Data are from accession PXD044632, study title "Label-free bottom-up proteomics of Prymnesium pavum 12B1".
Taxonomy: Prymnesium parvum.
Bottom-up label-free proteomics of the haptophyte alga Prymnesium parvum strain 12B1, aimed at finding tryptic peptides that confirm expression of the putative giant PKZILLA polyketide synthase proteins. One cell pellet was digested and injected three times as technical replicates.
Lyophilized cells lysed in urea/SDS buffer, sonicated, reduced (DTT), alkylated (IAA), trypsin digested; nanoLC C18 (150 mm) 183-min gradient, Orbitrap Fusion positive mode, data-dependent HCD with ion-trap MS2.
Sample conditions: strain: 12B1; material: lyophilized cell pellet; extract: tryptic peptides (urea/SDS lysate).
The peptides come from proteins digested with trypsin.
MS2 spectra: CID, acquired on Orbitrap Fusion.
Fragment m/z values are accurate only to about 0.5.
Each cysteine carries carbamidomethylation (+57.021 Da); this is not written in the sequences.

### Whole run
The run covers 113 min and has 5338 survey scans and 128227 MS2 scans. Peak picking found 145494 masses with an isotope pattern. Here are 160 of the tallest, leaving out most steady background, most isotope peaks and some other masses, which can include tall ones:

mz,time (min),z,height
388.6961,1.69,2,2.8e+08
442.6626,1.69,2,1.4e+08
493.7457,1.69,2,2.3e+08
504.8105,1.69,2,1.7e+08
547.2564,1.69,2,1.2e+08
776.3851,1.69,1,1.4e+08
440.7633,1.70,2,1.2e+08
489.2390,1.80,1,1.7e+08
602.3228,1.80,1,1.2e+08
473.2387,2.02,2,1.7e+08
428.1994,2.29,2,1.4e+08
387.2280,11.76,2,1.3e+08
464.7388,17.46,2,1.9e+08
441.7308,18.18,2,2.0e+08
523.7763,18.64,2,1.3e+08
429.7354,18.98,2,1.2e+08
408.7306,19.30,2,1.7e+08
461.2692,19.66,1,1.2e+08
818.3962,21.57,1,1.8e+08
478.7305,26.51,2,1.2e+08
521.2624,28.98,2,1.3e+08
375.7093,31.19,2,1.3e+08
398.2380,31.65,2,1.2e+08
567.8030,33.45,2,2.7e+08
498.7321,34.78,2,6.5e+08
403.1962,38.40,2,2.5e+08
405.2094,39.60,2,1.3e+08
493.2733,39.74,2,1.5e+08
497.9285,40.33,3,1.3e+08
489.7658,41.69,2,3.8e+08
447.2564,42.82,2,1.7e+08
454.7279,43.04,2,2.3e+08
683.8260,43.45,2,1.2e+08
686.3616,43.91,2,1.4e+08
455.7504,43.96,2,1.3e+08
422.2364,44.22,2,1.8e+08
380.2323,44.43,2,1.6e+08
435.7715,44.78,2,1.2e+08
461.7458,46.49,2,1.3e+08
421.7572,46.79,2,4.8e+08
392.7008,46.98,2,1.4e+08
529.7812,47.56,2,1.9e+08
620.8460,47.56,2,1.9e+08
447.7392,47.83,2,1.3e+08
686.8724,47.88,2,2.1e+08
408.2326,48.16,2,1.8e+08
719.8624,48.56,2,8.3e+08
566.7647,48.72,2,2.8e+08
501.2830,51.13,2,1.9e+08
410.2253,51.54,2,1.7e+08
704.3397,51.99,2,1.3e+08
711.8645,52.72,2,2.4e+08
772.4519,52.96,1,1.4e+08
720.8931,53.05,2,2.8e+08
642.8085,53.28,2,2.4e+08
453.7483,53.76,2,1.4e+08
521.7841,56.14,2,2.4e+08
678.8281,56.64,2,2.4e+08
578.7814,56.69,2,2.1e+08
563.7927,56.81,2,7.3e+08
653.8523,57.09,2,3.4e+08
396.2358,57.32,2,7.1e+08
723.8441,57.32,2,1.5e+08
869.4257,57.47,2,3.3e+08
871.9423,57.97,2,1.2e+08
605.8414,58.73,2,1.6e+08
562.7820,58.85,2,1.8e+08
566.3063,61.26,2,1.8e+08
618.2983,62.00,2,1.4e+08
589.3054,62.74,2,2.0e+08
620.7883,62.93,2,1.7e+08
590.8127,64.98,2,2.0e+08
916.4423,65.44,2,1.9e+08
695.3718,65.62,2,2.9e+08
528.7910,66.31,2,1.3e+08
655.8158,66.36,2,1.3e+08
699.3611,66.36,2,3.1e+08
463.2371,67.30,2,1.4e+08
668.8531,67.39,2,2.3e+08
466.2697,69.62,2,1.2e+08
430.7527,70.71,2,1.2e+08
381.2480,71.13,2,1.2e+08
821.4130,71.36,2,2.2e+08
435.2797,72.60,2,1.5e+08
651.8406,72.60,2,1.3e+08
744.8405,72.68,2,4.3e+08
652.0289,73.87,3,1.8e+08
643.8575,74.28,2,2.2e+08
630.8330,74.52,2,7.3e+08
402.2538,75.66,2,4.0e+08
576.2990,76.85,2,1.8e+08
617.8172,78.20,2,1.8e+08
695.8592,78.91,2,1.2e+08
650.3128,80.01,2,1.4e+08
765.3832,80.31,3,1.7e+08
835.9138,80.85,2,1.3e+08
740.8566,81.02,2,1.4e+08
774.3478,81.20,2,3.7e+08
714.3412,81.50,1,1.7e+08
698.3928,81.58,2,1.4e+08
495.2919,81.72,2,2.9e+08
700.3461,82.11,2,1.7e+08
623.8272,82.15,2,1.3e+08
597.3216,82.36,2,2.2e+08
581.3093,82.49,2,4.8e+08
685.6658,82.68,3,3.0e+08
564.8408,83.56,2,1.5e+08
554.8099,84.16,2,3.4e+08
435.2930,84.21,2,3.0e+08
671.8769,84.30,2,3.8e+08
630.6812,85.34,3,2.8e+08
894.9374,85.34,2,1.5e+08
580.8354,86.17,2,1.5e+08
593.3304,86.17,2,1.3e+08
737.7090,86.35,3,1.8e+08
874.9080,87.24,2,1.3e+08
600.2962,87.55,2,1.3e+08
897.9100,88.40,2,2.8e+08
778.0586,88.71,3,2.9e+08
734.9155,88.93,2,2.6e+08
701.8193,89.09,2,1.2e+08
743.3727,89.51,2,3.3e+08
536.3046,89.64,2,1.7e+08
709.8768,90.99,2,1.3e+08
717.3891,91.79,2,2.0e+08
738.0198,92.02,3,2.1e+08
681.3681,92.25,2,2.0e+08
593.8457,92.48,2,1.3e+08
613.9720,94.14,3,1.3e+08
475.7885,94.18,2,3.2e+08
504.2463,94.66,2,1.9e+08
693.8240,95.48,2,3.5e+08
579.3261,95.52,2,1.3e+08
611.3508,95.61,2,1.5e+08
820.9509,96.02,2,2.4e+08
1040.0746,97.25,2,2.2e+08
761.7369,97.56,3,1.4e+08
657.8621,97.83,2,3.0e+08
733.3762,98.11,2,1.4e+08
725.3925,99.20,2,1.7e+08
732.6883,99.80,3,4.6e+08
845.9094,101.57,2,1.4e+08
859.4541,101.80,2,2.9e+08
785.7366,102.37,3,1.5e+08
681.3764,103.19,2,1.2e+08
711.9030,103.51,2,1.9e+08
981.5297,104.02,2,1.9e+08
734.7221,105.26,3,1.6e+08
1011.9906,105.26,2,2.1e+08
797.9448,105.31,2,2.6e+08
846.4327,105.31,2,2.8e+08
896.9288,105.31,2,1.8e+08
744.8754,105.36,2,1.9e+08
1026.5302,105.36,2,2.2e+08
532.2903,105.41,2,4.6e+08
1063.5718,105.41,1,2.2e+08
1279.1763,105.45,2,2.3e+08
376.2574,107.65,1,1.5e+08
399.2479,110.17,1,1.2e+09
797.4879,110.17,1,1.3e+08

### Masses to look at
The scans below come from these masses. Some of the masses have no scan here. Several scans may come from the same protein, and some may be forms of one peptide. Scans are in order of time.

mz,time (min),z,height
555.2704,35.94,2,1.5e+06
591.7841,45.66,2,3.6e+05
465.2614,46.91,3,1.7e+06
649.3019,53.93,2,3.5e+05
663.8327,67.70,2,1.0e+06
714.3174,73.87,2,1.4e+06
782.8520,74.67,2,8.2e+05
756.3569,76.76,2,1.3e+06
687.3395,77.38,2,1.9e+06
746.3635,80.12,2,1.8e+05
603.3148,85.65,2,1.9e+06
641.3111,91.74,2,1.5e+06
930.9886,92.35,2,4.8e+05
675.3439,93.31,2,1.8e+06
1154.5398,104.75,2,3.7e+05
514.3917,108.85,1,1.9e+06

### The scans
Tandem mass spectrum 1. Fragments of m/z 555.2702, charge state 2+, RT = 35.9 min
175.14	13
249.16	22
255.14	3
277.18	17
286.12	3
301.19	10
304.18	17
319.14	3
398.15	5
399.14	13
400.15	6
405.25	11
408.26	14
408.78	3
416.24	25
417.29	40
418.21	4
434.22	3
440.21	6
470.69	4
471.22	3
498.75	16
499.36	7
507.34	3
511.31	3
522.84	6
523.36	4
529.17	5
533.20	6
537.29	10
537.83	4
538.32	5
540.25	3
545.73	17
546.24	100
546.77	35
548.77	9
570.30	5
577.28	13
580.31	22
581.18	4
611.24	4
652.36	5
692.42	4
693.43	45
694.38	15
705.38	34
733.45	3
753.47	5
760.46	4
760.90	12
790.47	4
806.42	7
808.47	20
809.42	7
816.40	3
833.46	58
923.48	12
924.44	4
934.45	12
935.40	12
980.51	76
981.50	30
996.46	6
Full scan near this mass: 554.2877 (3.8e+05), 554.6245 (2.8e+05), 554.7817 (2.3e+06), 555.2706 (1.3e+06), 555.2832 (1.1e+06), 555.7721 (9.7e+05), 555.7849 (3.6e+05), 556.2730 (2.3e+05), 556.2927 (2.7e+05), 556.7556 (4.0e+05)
Match: IYQQCLER
Confidence: firm, 99%
Matched peaks:
175.14 y1
249.16 a2
277.18 b2
286.12 y2-H2O
304.18 y2
405.25 b3
408.26 y6-H2O^2
417.29 y3
418.21 y3 isotope
498.75 y7^2
533.20 b4
546.24 parent-H2O^2
577.28 y4
693.43 b5
694.38 b5 isotope
705.38 y5
806.42 b6
816.40 y6-NH3
833.46 y6
996.46 y7

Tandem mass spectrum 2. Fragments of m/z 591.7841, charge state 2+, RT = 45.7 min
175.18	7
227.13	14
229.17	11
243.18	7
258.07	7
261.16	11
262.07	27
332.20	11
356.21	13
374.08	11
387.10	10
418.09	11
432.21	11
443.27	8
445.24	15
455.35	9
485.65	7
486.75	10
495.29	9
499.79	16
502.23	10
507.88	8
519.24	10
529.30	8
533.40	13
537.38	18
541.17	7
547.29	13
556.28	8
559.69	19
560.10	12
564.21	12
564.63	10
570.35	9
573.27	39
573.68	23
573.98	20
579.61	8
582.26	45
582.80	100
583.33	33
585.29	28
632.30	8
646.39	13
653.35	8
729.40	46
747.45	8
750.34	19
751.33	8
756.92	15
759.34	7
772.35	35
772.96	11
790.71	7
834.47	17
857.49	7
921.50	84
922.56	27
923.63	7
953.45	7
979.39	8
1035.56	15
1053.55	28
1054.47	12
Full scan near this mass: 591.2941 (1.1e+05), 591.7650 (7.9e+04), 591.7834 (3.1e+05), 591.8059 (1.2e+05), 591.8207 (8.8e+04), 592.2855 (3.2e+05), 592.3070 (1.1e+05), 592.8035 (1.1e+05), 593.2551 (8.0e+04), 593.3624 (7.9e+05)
Match: TCSSTLTDLGK
Confidence: firm, 99%
Matched peaks:
262.07 b2
418.09 b4-H2O or y8^2
432.21 y4
519.24 b5-H2O
533.40 y5
541.17 y10^2
582.80 parent-H2O^2
632.30 b6-H2O
646.39 y6
747.45 y7
751.33 b7
834.47 y8
921.50 y9
922.56 y9 isotope
979.39 b9

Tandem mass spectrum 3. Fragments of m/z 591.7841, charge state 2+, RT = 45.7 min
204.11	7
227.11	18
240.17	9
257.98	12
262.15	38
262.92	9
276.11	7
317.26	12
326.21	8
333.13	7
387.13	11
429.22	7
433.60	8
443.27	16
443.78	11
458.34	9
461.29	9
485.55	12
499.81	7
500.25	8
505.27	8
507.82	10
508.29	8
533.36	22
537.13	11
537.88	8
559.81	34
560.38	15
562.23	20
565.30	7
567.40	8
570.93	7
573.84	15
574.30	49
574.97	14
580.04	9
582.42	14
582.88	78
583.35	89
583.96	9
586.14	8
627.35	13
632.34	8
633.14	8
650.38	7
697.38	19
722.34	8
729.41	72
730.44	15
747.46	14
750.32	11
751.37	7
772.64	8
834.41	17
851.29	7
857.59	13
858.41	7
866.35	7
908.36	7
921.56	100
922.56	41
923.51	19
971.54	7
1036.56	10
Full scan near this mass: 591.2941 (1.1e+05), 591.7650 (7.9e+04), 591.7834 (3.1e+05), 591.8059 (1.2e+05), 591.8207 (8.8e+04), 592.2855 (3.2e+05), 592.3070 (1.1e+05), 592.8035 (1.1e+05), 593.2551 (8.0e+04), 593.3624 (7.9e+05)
Same precursor as scan 2 and at about the same time. The peaks in common include that scan's b2, b7, y5, y7, y8 and y9.
Match: TCSSTLTDLGK
Confidence: firm, 99%
Matched peaks:
204.11 y2
262.15 b2
317.26 y3
461.29 y9^2
533.36 y5
537.13 b5
582.88 parent-H2O^2
632.34 b6-H2O
650.38 b6
747.46 y7
751.37 b7
834.41 y8
866.35 b8
921.56 y9
922.56 y9 isotope
1036.56 b10

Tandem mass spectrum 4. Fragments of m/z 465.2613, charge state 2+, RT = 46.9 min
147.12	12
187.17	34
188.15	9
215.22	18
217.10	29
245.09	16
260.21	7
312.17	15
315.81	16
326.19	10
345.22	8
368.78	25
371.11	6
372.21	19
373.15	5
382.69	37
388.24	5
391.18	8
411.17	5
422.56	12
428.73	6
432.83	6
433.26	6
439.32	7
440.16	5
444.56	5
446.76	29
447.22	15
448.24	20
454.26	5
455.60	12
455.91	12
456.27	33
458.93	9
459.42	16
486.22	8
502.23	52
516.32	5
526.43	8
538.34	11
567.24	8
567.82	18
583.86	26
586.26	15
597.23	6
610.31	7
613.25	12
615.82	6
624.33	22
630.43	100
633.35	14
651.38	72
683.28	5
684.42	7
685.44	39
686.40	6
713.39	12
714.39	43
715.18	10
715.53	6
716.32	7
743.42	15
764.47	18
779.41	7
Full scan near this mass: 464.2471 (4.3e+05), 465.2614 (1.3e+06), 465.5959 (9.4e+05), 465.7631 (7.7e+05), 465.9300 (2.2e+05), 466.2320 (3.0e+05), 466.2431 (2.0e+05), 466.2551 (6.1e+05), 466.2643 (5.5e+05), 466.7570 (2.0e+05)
Match: WGALAGGGIK
Confidence: good, 85%
Also possible: another sequence or form (speculative, 15%)
Matched peaks:
147.12 y1
260.21 y2
372.21 y9^2
456.27 parent-H2O^2
502.23 y6
538.34 b6-H2O
613.25 b7
743.42 y9

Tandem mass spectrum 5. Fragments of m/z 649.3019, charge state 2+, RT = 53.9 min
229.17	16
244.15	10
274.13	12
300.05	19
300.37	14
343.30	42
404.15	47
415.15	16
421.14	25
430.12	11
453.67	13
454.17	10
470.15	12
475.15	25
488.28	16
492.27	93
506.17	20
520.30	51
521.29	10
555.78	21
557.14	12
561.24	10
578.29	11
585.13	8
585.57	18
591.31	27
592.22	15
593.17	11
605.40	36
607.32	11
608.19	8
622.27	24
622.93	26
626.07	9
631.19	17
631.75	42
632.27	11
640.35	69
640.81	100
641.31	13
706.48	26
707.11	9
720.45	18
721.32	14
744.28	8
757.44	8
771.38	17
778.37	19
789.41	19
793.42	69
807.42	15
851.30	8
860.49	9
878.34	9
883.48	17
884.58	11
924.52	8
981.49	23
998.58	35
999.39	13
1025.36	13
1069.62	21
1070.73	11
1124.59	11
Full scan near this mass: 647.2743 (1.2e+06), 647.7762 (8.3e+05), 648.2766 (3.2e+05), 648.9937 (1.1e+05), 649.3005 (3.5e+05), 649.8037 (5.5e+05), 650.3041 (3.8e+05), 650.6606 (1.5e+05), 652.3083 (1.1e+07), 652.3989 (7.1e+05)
Match: NNADYEAPLYK
Confidence: firm, 99%
Matched peaks:
229.17 b2
300.05 b3
415.15 b4
520.30 y4
521.29 y4 isotope
561.24 b5-NH3
578.29 b5
591.31 y5
640.35 parent-H2O^2
707.11 b6
720.45 y6
778.37 b7
883.48 y7
884.58 y7 isotope
981.49 y8-NH3
998.58 y8
999.39 y8 isotope
1069.62 y9
1070.73 y9 isotope

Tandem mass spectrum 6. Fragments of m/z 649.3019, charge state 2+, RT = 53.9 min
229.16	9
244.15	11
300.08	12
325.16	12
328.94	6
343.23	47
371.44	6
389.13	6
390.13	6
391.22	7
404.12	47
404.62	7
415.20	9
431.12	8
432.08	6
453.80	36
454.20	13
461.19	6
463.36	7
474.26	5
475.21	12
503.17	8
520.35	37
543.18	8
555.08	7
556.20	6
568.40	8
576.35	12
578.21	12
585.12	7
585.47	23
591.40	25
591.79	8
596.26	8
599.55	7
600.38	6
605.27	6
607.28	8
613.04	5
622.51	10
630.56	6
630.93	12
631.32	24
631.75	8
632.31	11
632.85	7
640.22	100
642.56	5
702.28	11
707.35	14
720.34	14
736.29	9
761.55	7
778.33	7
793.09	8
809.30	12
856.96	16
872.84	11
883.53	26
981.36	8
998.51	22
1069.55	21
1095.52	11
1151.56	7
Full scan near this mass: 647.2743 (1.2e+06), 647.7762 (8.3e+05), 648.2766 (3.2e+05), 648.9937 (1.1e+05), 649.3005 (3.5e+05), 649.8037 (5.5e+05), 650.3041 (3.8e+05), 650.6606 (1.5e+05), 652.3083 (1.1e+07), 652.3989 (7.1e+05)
The same precursor as scan 5 and at about the same time. The peaks in common include scan 5's b6, b7, y4, y5, y6, y7, y8 and y9.
Match: NNADYEAPLYK
Confidence: firm, 99%
Matched peaks:
229.16 b2
300.08 b3
415.20 b4
520.35 y4
578.21 b5
591.40 y5
640.22 parent-H2O^2
707.35 b6
720.34 y6
778.33 b7
883.53 y7
998.51 y8
1069.55 y9
1151.56 b10

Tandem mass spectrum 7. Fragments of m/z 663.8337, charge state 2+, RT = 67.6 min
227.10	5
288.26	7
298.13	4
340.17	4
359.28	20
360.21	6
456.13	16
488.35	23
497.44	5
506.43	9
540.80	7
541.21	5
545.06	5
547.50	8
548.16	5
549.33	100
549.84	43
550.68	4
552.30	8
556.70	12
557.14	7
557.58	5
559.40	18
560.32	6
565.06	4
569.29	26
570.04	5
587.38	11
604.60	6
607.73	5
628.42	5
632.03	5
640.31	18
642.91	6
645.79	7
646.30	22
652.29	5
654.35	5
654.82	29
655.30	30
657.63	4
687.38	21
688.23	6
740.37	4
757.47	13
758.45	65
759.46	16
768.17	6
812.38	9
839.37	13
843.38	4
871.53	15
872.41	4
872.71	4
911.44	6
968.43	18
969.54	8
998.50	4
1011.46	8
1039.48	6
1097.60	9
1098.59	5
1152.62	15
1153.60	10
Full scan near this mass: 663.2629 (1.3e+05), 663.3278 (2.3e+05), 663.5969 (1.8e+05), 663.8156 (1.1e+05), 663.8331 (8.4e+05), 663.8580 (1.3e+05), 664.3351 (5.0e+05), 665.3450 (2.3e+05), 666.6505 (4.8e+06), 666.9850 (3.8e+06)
Match: DNPEIAQAEALR
Confidence: firm, 99%
Matched peaks:
288.26 y2
359.28 y3
360.21 y3 isotope
456.13 b4
488.35 y4
549.33 y10^2
552.30 b5-NH3
559.40 y5
560.32 y5 isotope
569.29 b5
640.31 b6
654.82 parent-H2O^2
687.38 y6
688.23 y6 isotope
758.45 y7
759.46 y7 isotope
839.37 b8
871.53 y8
872.41 y8 isotope
968.43 b9
969.54 b9 isotope
1011.46 a10
1039.48 b10
1097.60 y10
1098.59 y10 isotope
1152.62 b11
1153.60 b11 isotope

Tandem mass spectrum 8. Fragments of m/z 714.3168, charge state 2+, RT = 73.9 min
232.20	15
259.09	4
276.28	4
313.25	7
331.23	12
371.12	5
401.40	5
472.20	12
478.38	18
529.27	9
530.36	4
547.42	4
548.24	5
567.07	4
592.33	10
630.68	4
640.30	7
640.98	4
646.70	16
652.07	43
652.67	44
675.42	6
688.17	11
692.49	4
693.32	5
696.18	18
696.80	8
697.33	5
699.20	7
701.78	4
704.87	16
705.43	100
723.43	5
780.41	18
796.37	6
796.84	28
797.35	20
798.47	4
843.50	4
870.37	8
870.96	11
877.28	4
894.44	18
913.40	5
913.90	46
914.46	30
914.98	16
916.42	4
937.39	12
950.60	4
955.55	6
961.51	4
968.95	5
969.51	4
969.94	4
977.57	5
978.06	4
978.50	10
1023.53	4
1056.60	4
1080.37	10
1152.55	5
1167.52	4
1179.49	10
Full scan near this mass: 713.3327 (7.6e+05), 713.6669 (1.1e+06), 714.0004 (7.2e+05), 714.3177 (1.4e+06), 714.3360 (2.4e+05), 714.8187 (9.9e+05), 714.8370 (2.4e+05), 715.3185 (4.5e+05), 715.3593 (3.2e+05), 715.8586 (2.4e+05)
Match: QFEENGMNFVGR
Confidence: firm, 99%
Matched peaks:
232.20 y2
259.09 b2-NH3
276.28 b2
313.25 y3-H2O
331.23 y3
478.38 y4
592.33 y5
705.43 parent-H2O^2
723.43 y6
780.41 y7
894.44 y8
1023.53 y9
1080.37 b9-NH3
1152.55 y10
1179.49 b10-NH3

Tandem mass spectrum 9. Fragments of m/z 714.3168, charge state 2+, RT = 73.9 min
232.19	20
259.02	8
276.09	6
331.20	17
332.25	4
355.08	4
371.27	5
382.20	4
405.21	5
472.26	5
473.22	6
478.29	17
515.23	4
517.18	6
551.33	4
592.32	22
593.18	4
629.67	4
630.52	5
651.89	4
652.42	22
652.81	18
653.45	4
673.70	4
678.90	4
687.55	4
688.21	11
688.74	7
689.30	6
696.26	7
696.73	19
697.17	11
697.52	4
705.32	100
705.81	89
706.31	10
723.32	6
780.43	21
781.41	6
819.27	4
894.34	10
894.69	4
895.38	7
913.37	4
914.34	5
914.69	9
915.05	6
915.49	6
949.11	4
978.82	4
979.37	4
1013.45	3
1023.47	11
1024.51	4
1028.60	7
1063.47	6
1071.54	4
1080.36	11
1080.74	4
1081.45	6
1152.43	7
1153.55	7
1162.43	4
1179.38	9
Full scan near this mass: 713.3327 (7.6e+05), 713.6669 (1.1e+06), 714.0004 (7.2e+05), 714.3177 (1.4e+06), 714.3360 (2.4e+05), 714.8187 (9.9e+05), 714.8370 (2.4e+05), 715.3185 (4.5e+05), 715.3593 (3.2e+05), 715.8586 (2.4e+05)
The same precursor as scan 8 and at about the same time. Recurring here: scan 8's y3, y4, y5, y6, y7, y8, y9 and y10.
Match: QFEENGMNFVGR
Confidence: firm, 99%
Matched peaks:
232.19 y2
259.02 b2-NH3
276.09 b2
331.20 y3
405.21 b3
478.29 y4
517.18 b4-NH3
592.32 y5
593.18 y5 isotope
688.21 b6-NH3
705.81 parent-H2O^2
723.32 y6
780.43 y7
781.41 y7 isotope
819.27 b7-NH3
894.34 y8
1023.47 y9
1024.51 y9 isotope
1080.36 b9-NH3
1152.43 y10
1179.38 b10-NH3

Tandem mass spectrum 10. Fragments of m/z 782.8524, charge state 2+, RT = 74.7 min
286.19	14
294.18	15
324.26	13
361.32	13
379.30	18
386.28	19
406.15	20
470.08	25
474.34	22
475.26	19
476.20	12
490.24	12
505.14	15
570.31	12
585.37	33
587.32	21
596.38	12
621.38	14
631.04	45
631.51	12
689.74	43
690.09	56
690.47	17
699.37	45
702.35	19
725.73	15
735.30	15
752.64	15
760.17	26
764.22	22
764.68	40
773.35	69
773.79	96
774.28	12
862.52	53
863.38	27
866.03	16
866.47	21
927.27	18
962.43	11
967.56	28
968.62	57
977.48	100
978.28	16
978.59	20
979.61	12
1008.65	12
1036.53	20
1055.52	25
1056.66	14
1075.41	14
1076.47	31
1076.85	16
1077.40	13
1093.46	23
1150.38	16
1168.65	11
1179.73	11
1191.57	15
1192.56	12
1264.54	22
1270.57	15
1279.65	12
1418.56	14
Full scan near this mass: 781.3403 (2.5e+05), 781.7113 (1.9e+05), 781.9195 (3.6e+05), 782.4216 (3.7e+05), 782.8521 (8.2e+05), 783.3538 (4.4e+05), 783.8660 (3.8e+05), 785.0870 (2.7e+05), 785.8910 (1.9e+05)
Match: LGDSDVDYNYQFK selected as M+1
Confidence: firm, 99%
Matched peaks:
286.19 b3
294.18 y2
585.37 y4
587.32 b6
596.38 y9^2
699.37 y5
702.35 b7
773.79 parent-H2O^2
862.52 y6
863.38 y6 isotope
962.43 b9-NH3
977.48 y7
1076.47 y8
1191.57 y9
1192.56 y9 isotope
1270.57 b11

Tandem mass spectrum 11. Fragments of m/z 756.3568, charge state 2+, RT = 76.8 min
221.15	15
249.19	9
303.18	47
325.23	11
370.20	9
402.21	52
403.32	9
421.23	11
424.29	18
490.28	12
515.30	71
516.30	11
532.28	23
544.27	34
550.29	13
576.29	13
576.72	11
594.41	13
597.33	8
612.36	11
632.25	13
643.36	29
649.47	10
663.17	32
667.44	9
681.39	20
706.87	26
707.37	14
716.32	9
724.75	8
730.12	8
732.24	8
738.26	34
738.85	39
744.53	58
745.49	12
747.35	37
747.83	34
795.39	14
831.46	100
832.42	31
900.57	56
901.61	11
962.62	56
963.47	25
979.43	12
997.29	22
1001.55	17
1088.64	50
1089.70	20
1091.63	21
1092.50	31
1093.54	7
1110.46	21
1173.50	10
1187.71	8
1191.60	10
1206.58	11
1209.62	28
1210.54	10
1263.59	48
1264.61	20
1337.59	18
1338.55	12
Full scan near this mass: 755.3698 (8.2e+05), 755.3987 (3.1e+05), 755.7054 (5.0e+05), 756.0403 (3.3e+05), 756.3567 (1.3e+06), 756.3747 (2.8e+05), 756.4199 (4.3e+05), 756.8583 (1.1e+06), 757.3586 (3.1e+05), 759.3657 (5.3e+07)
Match: TFGDEMSTQLVQR
Confidence: firm, 99%
Matched peaks:
221.15 a2
249.19 b2
303.18 y2
402.21 y3
403.32 y3 isotope
421.23 b4
515.30 y4
516.30 y4 isotope
532.28 b5-H2O
550.29 b5
632.25 y11^2
643.36 y5
663.17 b6-H2O
681.39 b6
744.53 y6
745.49 y6 isotope
747.35 parent-H2O^2
831.46 y7
832.42 y7 isotope
962.62 y8
963.47 y8 isotope
979.43 b9-H2O
997.29 b9
1091.63 y9
1092.50 b10-H2O
1110.46 b10
1191.60 b11-H2O
1206.58 y10
1209.62 b11
1210.54 b11 isotope
1263.59 y11
1264.61 y11 isotope
1337.59 b12
1338.55 b12 isotope

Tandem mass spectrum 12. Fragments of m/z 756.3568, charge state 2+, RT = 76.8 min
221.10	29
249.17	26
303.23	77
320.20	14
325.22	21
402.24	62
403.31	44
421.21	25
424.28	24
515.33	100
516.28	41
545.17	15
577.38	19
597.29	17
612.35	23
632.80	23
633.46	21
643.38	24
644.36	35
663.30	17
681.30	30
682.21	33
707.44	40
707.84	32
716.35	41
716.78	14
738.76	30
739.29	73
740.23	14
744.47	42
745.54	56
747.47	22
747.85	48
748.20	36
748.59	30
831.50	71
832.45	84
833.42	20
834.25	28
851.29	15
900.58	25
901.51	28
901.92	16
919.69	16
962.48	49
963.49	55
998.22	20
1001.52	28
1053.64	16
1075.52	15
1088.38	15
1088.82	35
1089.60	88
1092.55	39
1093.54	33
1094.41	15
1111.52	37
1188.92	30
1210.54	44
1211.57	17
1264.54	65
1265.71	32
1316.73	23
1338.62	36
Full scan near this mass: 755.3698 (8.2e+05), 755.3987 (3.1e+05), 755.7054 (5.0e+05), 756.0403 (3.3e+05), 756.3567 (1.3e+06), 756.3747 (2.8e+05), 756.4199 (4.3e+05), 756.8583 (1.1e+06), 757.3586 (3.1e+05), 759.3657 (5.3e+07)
Same precursor as scan 11 and at about the same time. The peaks in common include scan 11's b6, y2, y3, y4, y5, y6, y7 and y8.
Match: TFGDEMSTQLVQR
Confidence: firm, 99%
Matched peaks:
221.10 a2
249.17 b2
303.23 y2
402.24 y3
421.21 b4
515.33 y4
516.28 y4 isotope
643.38 y5
663.30 b6-H2O
681.30 b6
744.47 y6
747.47 parent-H2O^2
831.50 y7
851.29 b8-H2O
962.48 y8

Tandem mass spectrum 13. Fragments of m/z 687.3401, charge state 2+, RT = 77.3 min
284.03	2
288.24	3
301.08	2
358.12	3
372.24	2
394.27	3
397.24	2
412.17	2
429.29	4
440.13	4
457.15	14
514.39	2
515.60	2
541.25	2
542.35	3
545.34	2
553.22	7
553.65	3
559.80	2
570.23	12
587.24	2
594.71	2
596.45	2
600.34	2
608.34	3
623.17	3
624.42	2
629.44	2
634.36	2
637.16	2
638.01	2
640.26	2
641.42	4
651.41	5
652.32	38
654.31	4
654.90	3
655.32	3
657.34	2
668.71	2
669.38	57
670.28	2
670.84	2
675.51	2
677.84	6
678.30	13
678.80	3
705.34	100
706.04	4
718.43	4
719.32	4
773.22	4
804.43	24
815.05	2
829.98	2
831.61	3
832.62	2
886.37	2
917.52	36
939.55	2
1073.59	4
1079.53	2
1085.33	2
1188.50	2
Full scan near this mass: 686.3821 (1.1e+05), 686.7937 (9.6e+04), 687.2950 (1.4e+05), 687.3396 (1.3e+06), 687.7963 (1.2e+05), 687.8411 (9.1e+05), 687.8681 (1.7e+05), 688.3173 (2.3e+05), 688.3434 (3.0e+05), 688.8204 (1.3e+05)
Match: NADGVLVPGGFGDR
Confidence: firm, 99%
Matched peaks:
358.12 b4
429.29 a5
440.13 b5-NH3
457.15 b5
542.35 a6
553.22 b6-NH3
570.23 b6
608.34 y6
641.42 a7
651.41 b7-H2O
652.32 b7-NH3
669.38 b7
670.28 b7 isotope
678.30 parent-H2O^2
705.34 y7
804.43 y8
917.52 y9
1073.59 y11

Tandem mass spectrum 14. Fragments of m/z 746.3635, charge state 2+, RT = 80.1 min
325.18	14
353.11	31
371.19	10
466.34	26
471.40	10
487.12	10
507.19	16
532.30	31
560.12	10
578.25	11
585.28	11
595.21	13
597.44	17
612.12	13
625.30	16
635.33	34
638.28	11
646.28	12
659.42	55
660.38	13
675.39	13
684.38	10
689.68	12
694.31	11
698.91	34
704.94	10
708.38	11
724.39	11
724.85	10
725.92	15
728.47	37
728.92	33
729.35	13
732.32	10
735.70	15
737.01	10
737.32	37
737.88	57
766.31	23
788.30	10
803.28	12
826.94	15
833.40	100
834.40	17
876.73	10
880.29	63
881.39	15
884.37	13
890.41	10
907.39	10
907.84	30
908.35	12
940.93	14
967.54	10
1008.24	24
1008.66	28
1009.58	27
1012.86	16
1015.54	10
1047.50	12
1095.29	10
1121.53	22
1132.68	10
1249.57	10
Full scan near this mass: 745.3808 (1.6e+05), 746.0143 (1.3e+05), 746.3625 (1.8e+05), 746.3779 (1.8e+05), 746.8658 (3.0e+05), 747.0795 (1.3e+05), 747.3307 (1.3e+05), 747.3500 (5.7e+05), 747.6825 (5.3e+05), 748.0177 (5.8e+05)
Match: EIGALQNMGACLSK
Confidence: firm, 99%
Matched peaks:
353.11 b4-H2O
371.19 b4
507.19 y4
578.25 y5
595.21 b6-NH3
625.30 y12^2
635.33 y6
708.38 b7-H2O
737.32 parent-H2O^2
766.31 y7
880.29 y8
881.39 y8 isotope
1121.53 y10
1249.57 y12

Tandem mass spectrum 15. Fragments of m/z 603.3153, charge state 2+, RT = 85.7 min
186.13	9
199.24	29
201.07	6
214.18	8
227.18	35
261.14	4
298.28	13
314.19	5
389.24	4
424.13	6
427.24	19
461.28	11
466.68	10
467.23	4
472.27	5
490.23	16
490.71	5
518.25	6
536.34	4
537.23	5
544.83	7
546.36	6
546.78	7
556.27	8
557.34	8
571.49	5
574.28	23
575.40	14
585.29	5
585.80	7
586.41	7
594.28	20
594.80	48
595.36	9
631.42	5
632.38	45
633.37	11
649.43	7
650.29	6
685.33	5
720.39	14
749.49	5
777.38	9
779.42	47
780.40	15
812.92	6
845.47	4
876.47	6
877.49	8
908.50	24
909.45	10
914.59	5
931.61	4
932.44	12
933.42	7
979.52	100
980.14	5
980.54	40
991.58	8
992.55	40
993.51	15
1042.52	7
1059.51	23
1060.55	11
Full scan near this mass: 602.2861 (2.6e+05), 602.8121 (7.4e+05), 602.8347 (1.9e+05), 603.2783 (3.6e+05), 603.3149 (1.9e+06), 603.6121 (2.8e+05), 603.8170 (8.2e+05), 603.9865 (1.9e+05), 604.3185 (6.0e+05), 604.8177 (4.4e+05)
Match: LLAEFGNWQK
Confidence: firm, 99%
Matched peaks:
199.24 a2
227.18 b2
298.28 b3
427.24 b4
461.28 y3
490.23 y8^2
546.36 a5
546.78 y9^2
556.27 b5-H2O
574.28 b5
594.80 parent-H2O^2
631.42 b6
632.38 y5
633.37 y5 isotope
779.42 y6
780.40 y6 isotope
908.50 y7
909.45 y7 isotope
914.59 b8-NH3
931.61 b8
979.52 y8
1042.52 b9-NH3
1059.51 b9
1060.55 b9 isotope

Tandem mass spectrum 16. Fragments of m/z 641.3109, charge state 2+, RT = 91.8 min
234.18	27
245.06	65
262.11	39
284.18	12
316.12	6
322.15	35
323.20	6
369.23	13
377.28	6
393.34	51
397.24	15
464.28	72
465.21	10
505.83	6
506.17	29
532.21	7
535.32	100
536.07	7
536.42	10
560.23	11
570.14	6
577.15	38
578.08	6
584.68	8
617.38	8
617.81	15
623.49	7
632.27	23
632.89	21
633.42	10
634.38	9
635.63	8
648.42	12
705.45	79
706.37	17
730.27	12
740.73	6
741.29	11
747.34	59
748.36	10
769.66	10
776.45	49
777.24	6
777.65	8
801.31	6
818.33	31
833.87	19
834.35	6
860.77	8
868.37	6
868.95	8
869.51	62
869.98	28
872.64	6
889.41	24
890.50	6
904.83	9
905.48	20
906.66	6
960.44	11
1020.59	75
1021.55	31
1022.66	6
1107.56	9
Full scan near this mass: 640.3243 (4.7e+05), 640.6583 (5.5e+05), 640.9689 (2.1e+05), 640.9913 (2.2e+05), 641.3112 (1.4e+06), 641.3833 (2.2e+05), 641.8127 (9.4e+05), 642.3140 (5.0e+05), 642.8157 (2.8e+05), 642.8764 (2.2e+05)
Match: NFDEAGIAAAFR
Confidence: firm, 99%
Matched peaks:
234.18 a2
245.06 b2-NH3
262.11 b2
322.15 y2
377.28 b3
393.34 y3
464.28 y4
465.21 y4 isotope
506.17 b4
535.32 y5
560.23 b5-NH3
577.15 b5
578.08 b5 isotope
617.38 b6-NH3
632.27 parent-H2O^2
648.42 y6
705.45 y7
706.37 y7 isotope
730.27 b7-NH3
747.34 b7
748.36 b7 isotope
776.45 y8
801.31 b8-NH3
818.33 b8
889.41 b9
890.50 b9 isotope
905.48 y9
906.66 y9 isotope
960.44 b10
1020.59 y10
1021.55 y10 isotope
1107.56 b11

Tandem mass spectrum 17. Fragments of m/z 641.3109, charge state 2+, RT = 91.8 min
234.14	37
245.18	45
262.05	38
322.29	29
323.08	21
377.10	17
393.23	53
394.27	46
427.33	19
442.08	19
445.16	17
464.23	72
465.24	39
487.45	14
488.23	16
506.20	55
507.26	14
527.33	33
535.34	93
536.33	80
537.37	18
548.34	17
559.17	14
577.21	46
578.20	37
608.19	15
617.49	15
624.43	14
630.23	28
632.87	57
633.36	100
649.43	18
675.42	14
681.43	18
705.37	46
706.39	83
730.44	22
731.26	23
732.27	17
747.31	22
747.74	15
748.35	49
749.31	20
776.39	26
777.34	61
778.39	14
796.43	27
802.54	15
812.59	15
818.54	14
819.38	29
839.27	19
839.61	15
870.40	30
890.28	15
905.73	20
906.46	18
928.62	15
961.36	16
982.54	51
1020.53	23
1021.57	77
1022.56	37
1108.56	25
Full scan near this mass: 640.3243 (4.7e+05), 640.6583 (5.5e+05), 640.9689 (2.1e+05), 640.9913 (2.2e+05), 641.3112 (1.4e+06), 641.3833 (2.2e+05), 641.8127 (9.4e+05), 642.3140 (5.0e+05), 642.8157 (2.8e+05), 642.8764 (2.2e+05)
Same precursor as scan 16 and at about the same time. Recurring here: that scan's b7, y2, y3, y4, y5, y7, y8 and y10.
Match: NFDEAGIAAAFR
Confidence: firm, 99%
Matched peaks:
234.14 a2
245.18 b2-NH3
262.05 b2
322.29 y2
377.10 b3
393.23 y3
464.23 y4
488.23 b4-H2O
506.20 b4
507.26 b4 isotope
535.34 y5
559.17 b5-H2O
577.21 b5
705.37 y7
747.31 b7
776.39 y8
1020.53 y10

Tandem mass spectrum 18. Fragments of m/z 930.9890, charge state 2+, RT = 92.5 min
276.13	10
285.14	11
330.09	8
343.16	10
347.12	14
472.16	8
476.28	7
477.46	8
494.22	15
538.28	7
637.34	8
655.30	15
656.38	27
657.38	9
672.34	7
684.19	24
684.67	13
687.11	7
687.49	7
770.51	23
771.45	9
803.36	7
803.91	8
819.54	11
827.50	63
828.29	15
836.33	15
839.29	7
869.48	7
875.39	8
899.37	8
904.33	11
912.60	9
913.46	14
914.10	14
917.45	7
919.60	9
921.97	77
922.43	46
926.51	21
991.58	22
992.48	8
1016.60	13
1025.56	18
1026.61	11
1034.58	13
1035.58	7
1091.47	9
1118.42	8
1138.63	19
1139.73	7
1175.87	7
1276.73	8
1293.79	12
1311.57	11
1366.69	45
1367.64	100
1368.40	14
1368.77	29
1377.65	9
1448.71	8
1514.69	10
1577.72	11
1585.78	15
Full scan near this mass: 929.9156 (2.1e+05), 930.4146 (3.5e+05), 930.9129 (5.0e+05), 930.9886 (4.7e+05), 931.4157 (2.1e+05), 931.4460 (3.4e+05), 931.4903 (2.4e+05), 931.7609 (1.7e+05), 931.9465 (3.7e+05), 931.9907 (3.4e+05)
Match: QFSSSSVLVVGNPEAALR
Confidence: good, 90%
Matched peaks:
276.13 b2
656.38 y6
657.38 y6 isotope
770.51 y7
771.45 y7 isotope
819.54 b8-NH3
827.50 y8
836.33 b8
917.45 b9-H2O
921.97 parent-H2O^2
926.51 y9
1016.60 b10-H2O
1025.56 y10
1026.61 y10 isotope
1034.58 b10
1035.58 b10 isotope
1091.47 b11
1138.63 y11
1139.73 y11 isotope
1585.78 y16

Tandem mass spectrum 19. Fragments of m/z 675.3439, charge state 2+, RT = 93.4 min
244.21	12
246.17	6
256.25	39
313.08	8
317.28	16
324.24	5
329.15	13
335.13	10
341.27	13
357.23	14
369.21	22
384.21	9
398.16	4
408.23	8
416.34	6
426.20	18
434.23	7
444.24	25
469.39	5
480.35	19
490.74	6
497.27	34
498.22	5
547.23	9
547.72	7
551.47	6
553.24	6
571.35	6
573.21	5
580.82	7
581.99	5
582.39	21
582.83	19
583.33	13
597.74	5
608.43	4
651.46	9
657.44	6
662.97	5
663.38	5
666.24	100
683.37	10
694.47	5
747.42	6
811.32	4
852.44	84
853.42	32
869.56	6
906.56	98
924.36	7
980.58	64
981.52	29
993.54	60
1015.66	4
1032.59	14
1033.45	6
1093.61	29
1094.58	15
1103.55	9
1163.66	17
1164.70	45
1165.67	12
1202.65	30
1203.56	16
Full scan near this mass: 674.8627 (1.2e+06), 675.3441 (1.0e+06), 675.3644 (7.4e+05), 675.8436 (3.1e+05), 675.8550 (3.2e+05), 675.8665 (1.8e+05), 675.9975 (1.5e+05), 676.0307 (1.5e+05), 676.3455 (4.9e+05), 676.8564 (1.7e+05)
Match: SVGLSPDFLVCR
Confidence: firm, 99%
Matched peaks:
244.21 b3
317.28 y2-H2O
335.13 y2
357.23 b4
426.20 b5-H2O
434.23 y3
444.24 b5
497.27 y8^2
547.23 y4
582.39 y10^2
666.24 parent-H2O^2
694.47 y5
906.56 y7
993.54 y8
1015.66 b10
1163.66 y10

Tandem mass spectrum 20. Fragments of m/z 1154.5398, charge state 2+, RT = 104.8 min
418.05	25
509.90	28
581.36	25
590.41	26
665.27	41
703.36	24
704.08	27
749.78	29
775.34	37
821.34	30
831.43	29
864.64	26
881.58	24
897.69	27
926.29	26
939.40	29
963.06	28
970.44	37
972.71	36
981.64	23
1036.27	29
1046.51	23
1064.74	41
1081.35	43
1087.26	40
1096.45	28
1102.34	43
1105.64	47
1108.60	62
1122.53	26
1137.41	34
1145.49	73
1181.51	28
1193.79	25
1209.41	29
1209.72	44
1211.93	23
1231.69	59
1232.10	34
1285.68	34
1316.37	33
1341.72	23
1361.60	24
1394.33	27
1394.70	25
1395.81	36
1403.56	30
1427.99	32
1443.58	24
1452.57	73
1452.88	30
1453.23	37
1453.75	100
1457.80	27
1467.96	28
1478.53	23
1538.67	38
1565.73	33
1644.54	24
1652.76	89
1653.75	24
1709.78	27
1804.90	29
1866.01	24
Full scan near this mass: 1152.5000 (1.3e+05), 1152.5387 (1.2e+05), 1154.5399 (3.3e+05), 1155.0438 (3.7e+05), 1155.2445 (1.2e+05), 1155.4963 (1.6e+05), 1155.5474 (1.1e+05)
Match: QGEVLESLGWTNYQLGDNER
Confidence: firm, 99%
Matched peaks:
418.05 y3
590.41 y5
703.36 y6
831.43 y7
1108.60 y9
1145.49 parent-H2O^2
1209.72 y10
1395.81 y11
1452.57 y12
1565.73 y13
1652.76 y14
1653.75 y14 isotope

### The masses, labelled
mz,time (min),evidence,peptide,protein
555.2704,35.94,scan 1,IYQQCLER,CTP synthase (A0AB34JXR5)
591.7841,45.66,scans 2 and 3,TCSSTLTDLGK,Dynein heavy chain (A0AB34IW81)
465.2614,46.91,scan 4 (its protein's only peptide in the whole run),WGALAGGGIK,Uncharacterized protein (A0AB34JII3) (rests on one peptide)
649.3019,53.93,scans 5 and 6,NNADYEAPLYK,Dynein heavy chain (A0AB34IW81)
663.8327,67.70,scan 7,DNPEIAQAEALR,CHAT domain-containing protein (A0AB34J4N6)
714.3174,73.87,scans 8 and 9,QFEENGMNFVGR,CTP synthase (A0AB34JXR5)
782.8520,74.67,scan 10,LGDSDVDYNYQFK selected as M+1,Dynein heavy chain (A0AB34IW81)
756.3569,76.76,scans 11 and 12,TFGDEMSTQLVQR,CHAT domain-containing protein (A0AB34J4N6)
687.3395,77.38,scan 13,NADGVLVPGGFGDR,CTP synthase (A0AB34JXR5)
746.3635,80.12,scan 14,EIGALQNMGACLSK,CHAT domain-containing protein (A0AB34J4N6)
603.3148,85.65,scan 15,LLAEFGNWQK,CHAT domain-containing protein (A0AB34J4N6)
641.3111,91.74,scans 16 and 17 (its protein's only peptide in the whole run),NFDEAGIAAAFR,EF-hand domain-containing protein (A0AB34IIN8) (rests on one peptide)
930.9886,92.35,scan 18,QFSSSSVLVVGNPEAALR,CHAT domain-containing protein (A0AB34J4N6)
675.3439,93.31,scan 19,SVGLSPDFLVCR,CTP synthase (A0AB34JXR5)
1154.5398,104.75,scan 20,QGEVLESLGWTNYQLGDNER,CHAT domain-containing protein (A0AB34J4N6)
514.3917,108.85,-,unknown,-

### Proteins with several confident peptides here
- Scans 1, 8, 9, 13 and 19: 4 peptides of CTP synthase (AB1Y20_015170, A0AB34JXR5). These scans cover residues 224-231, 337-348, 493-506 and 621-632 of its 688 residues.
- Scans 2, 3, 5, 6 and 10: 3 peptides of Dynein heavy chain (AB1Y20_007882, A0AB34IW81). These scans cover residues 2557-2569, 3293-3303 and 3466-3476 of its 3521 residues.
- Scans 7, 11, 12, 14, 15, 18 and 20: 6 peptides of CHAT domain-containing protein (AB1Y20_005599, A0AB34J4N6). These scans cover residues 119-132, 159-178, 209-218, 391-403, 693-710 and 871-882 of its 914 residues.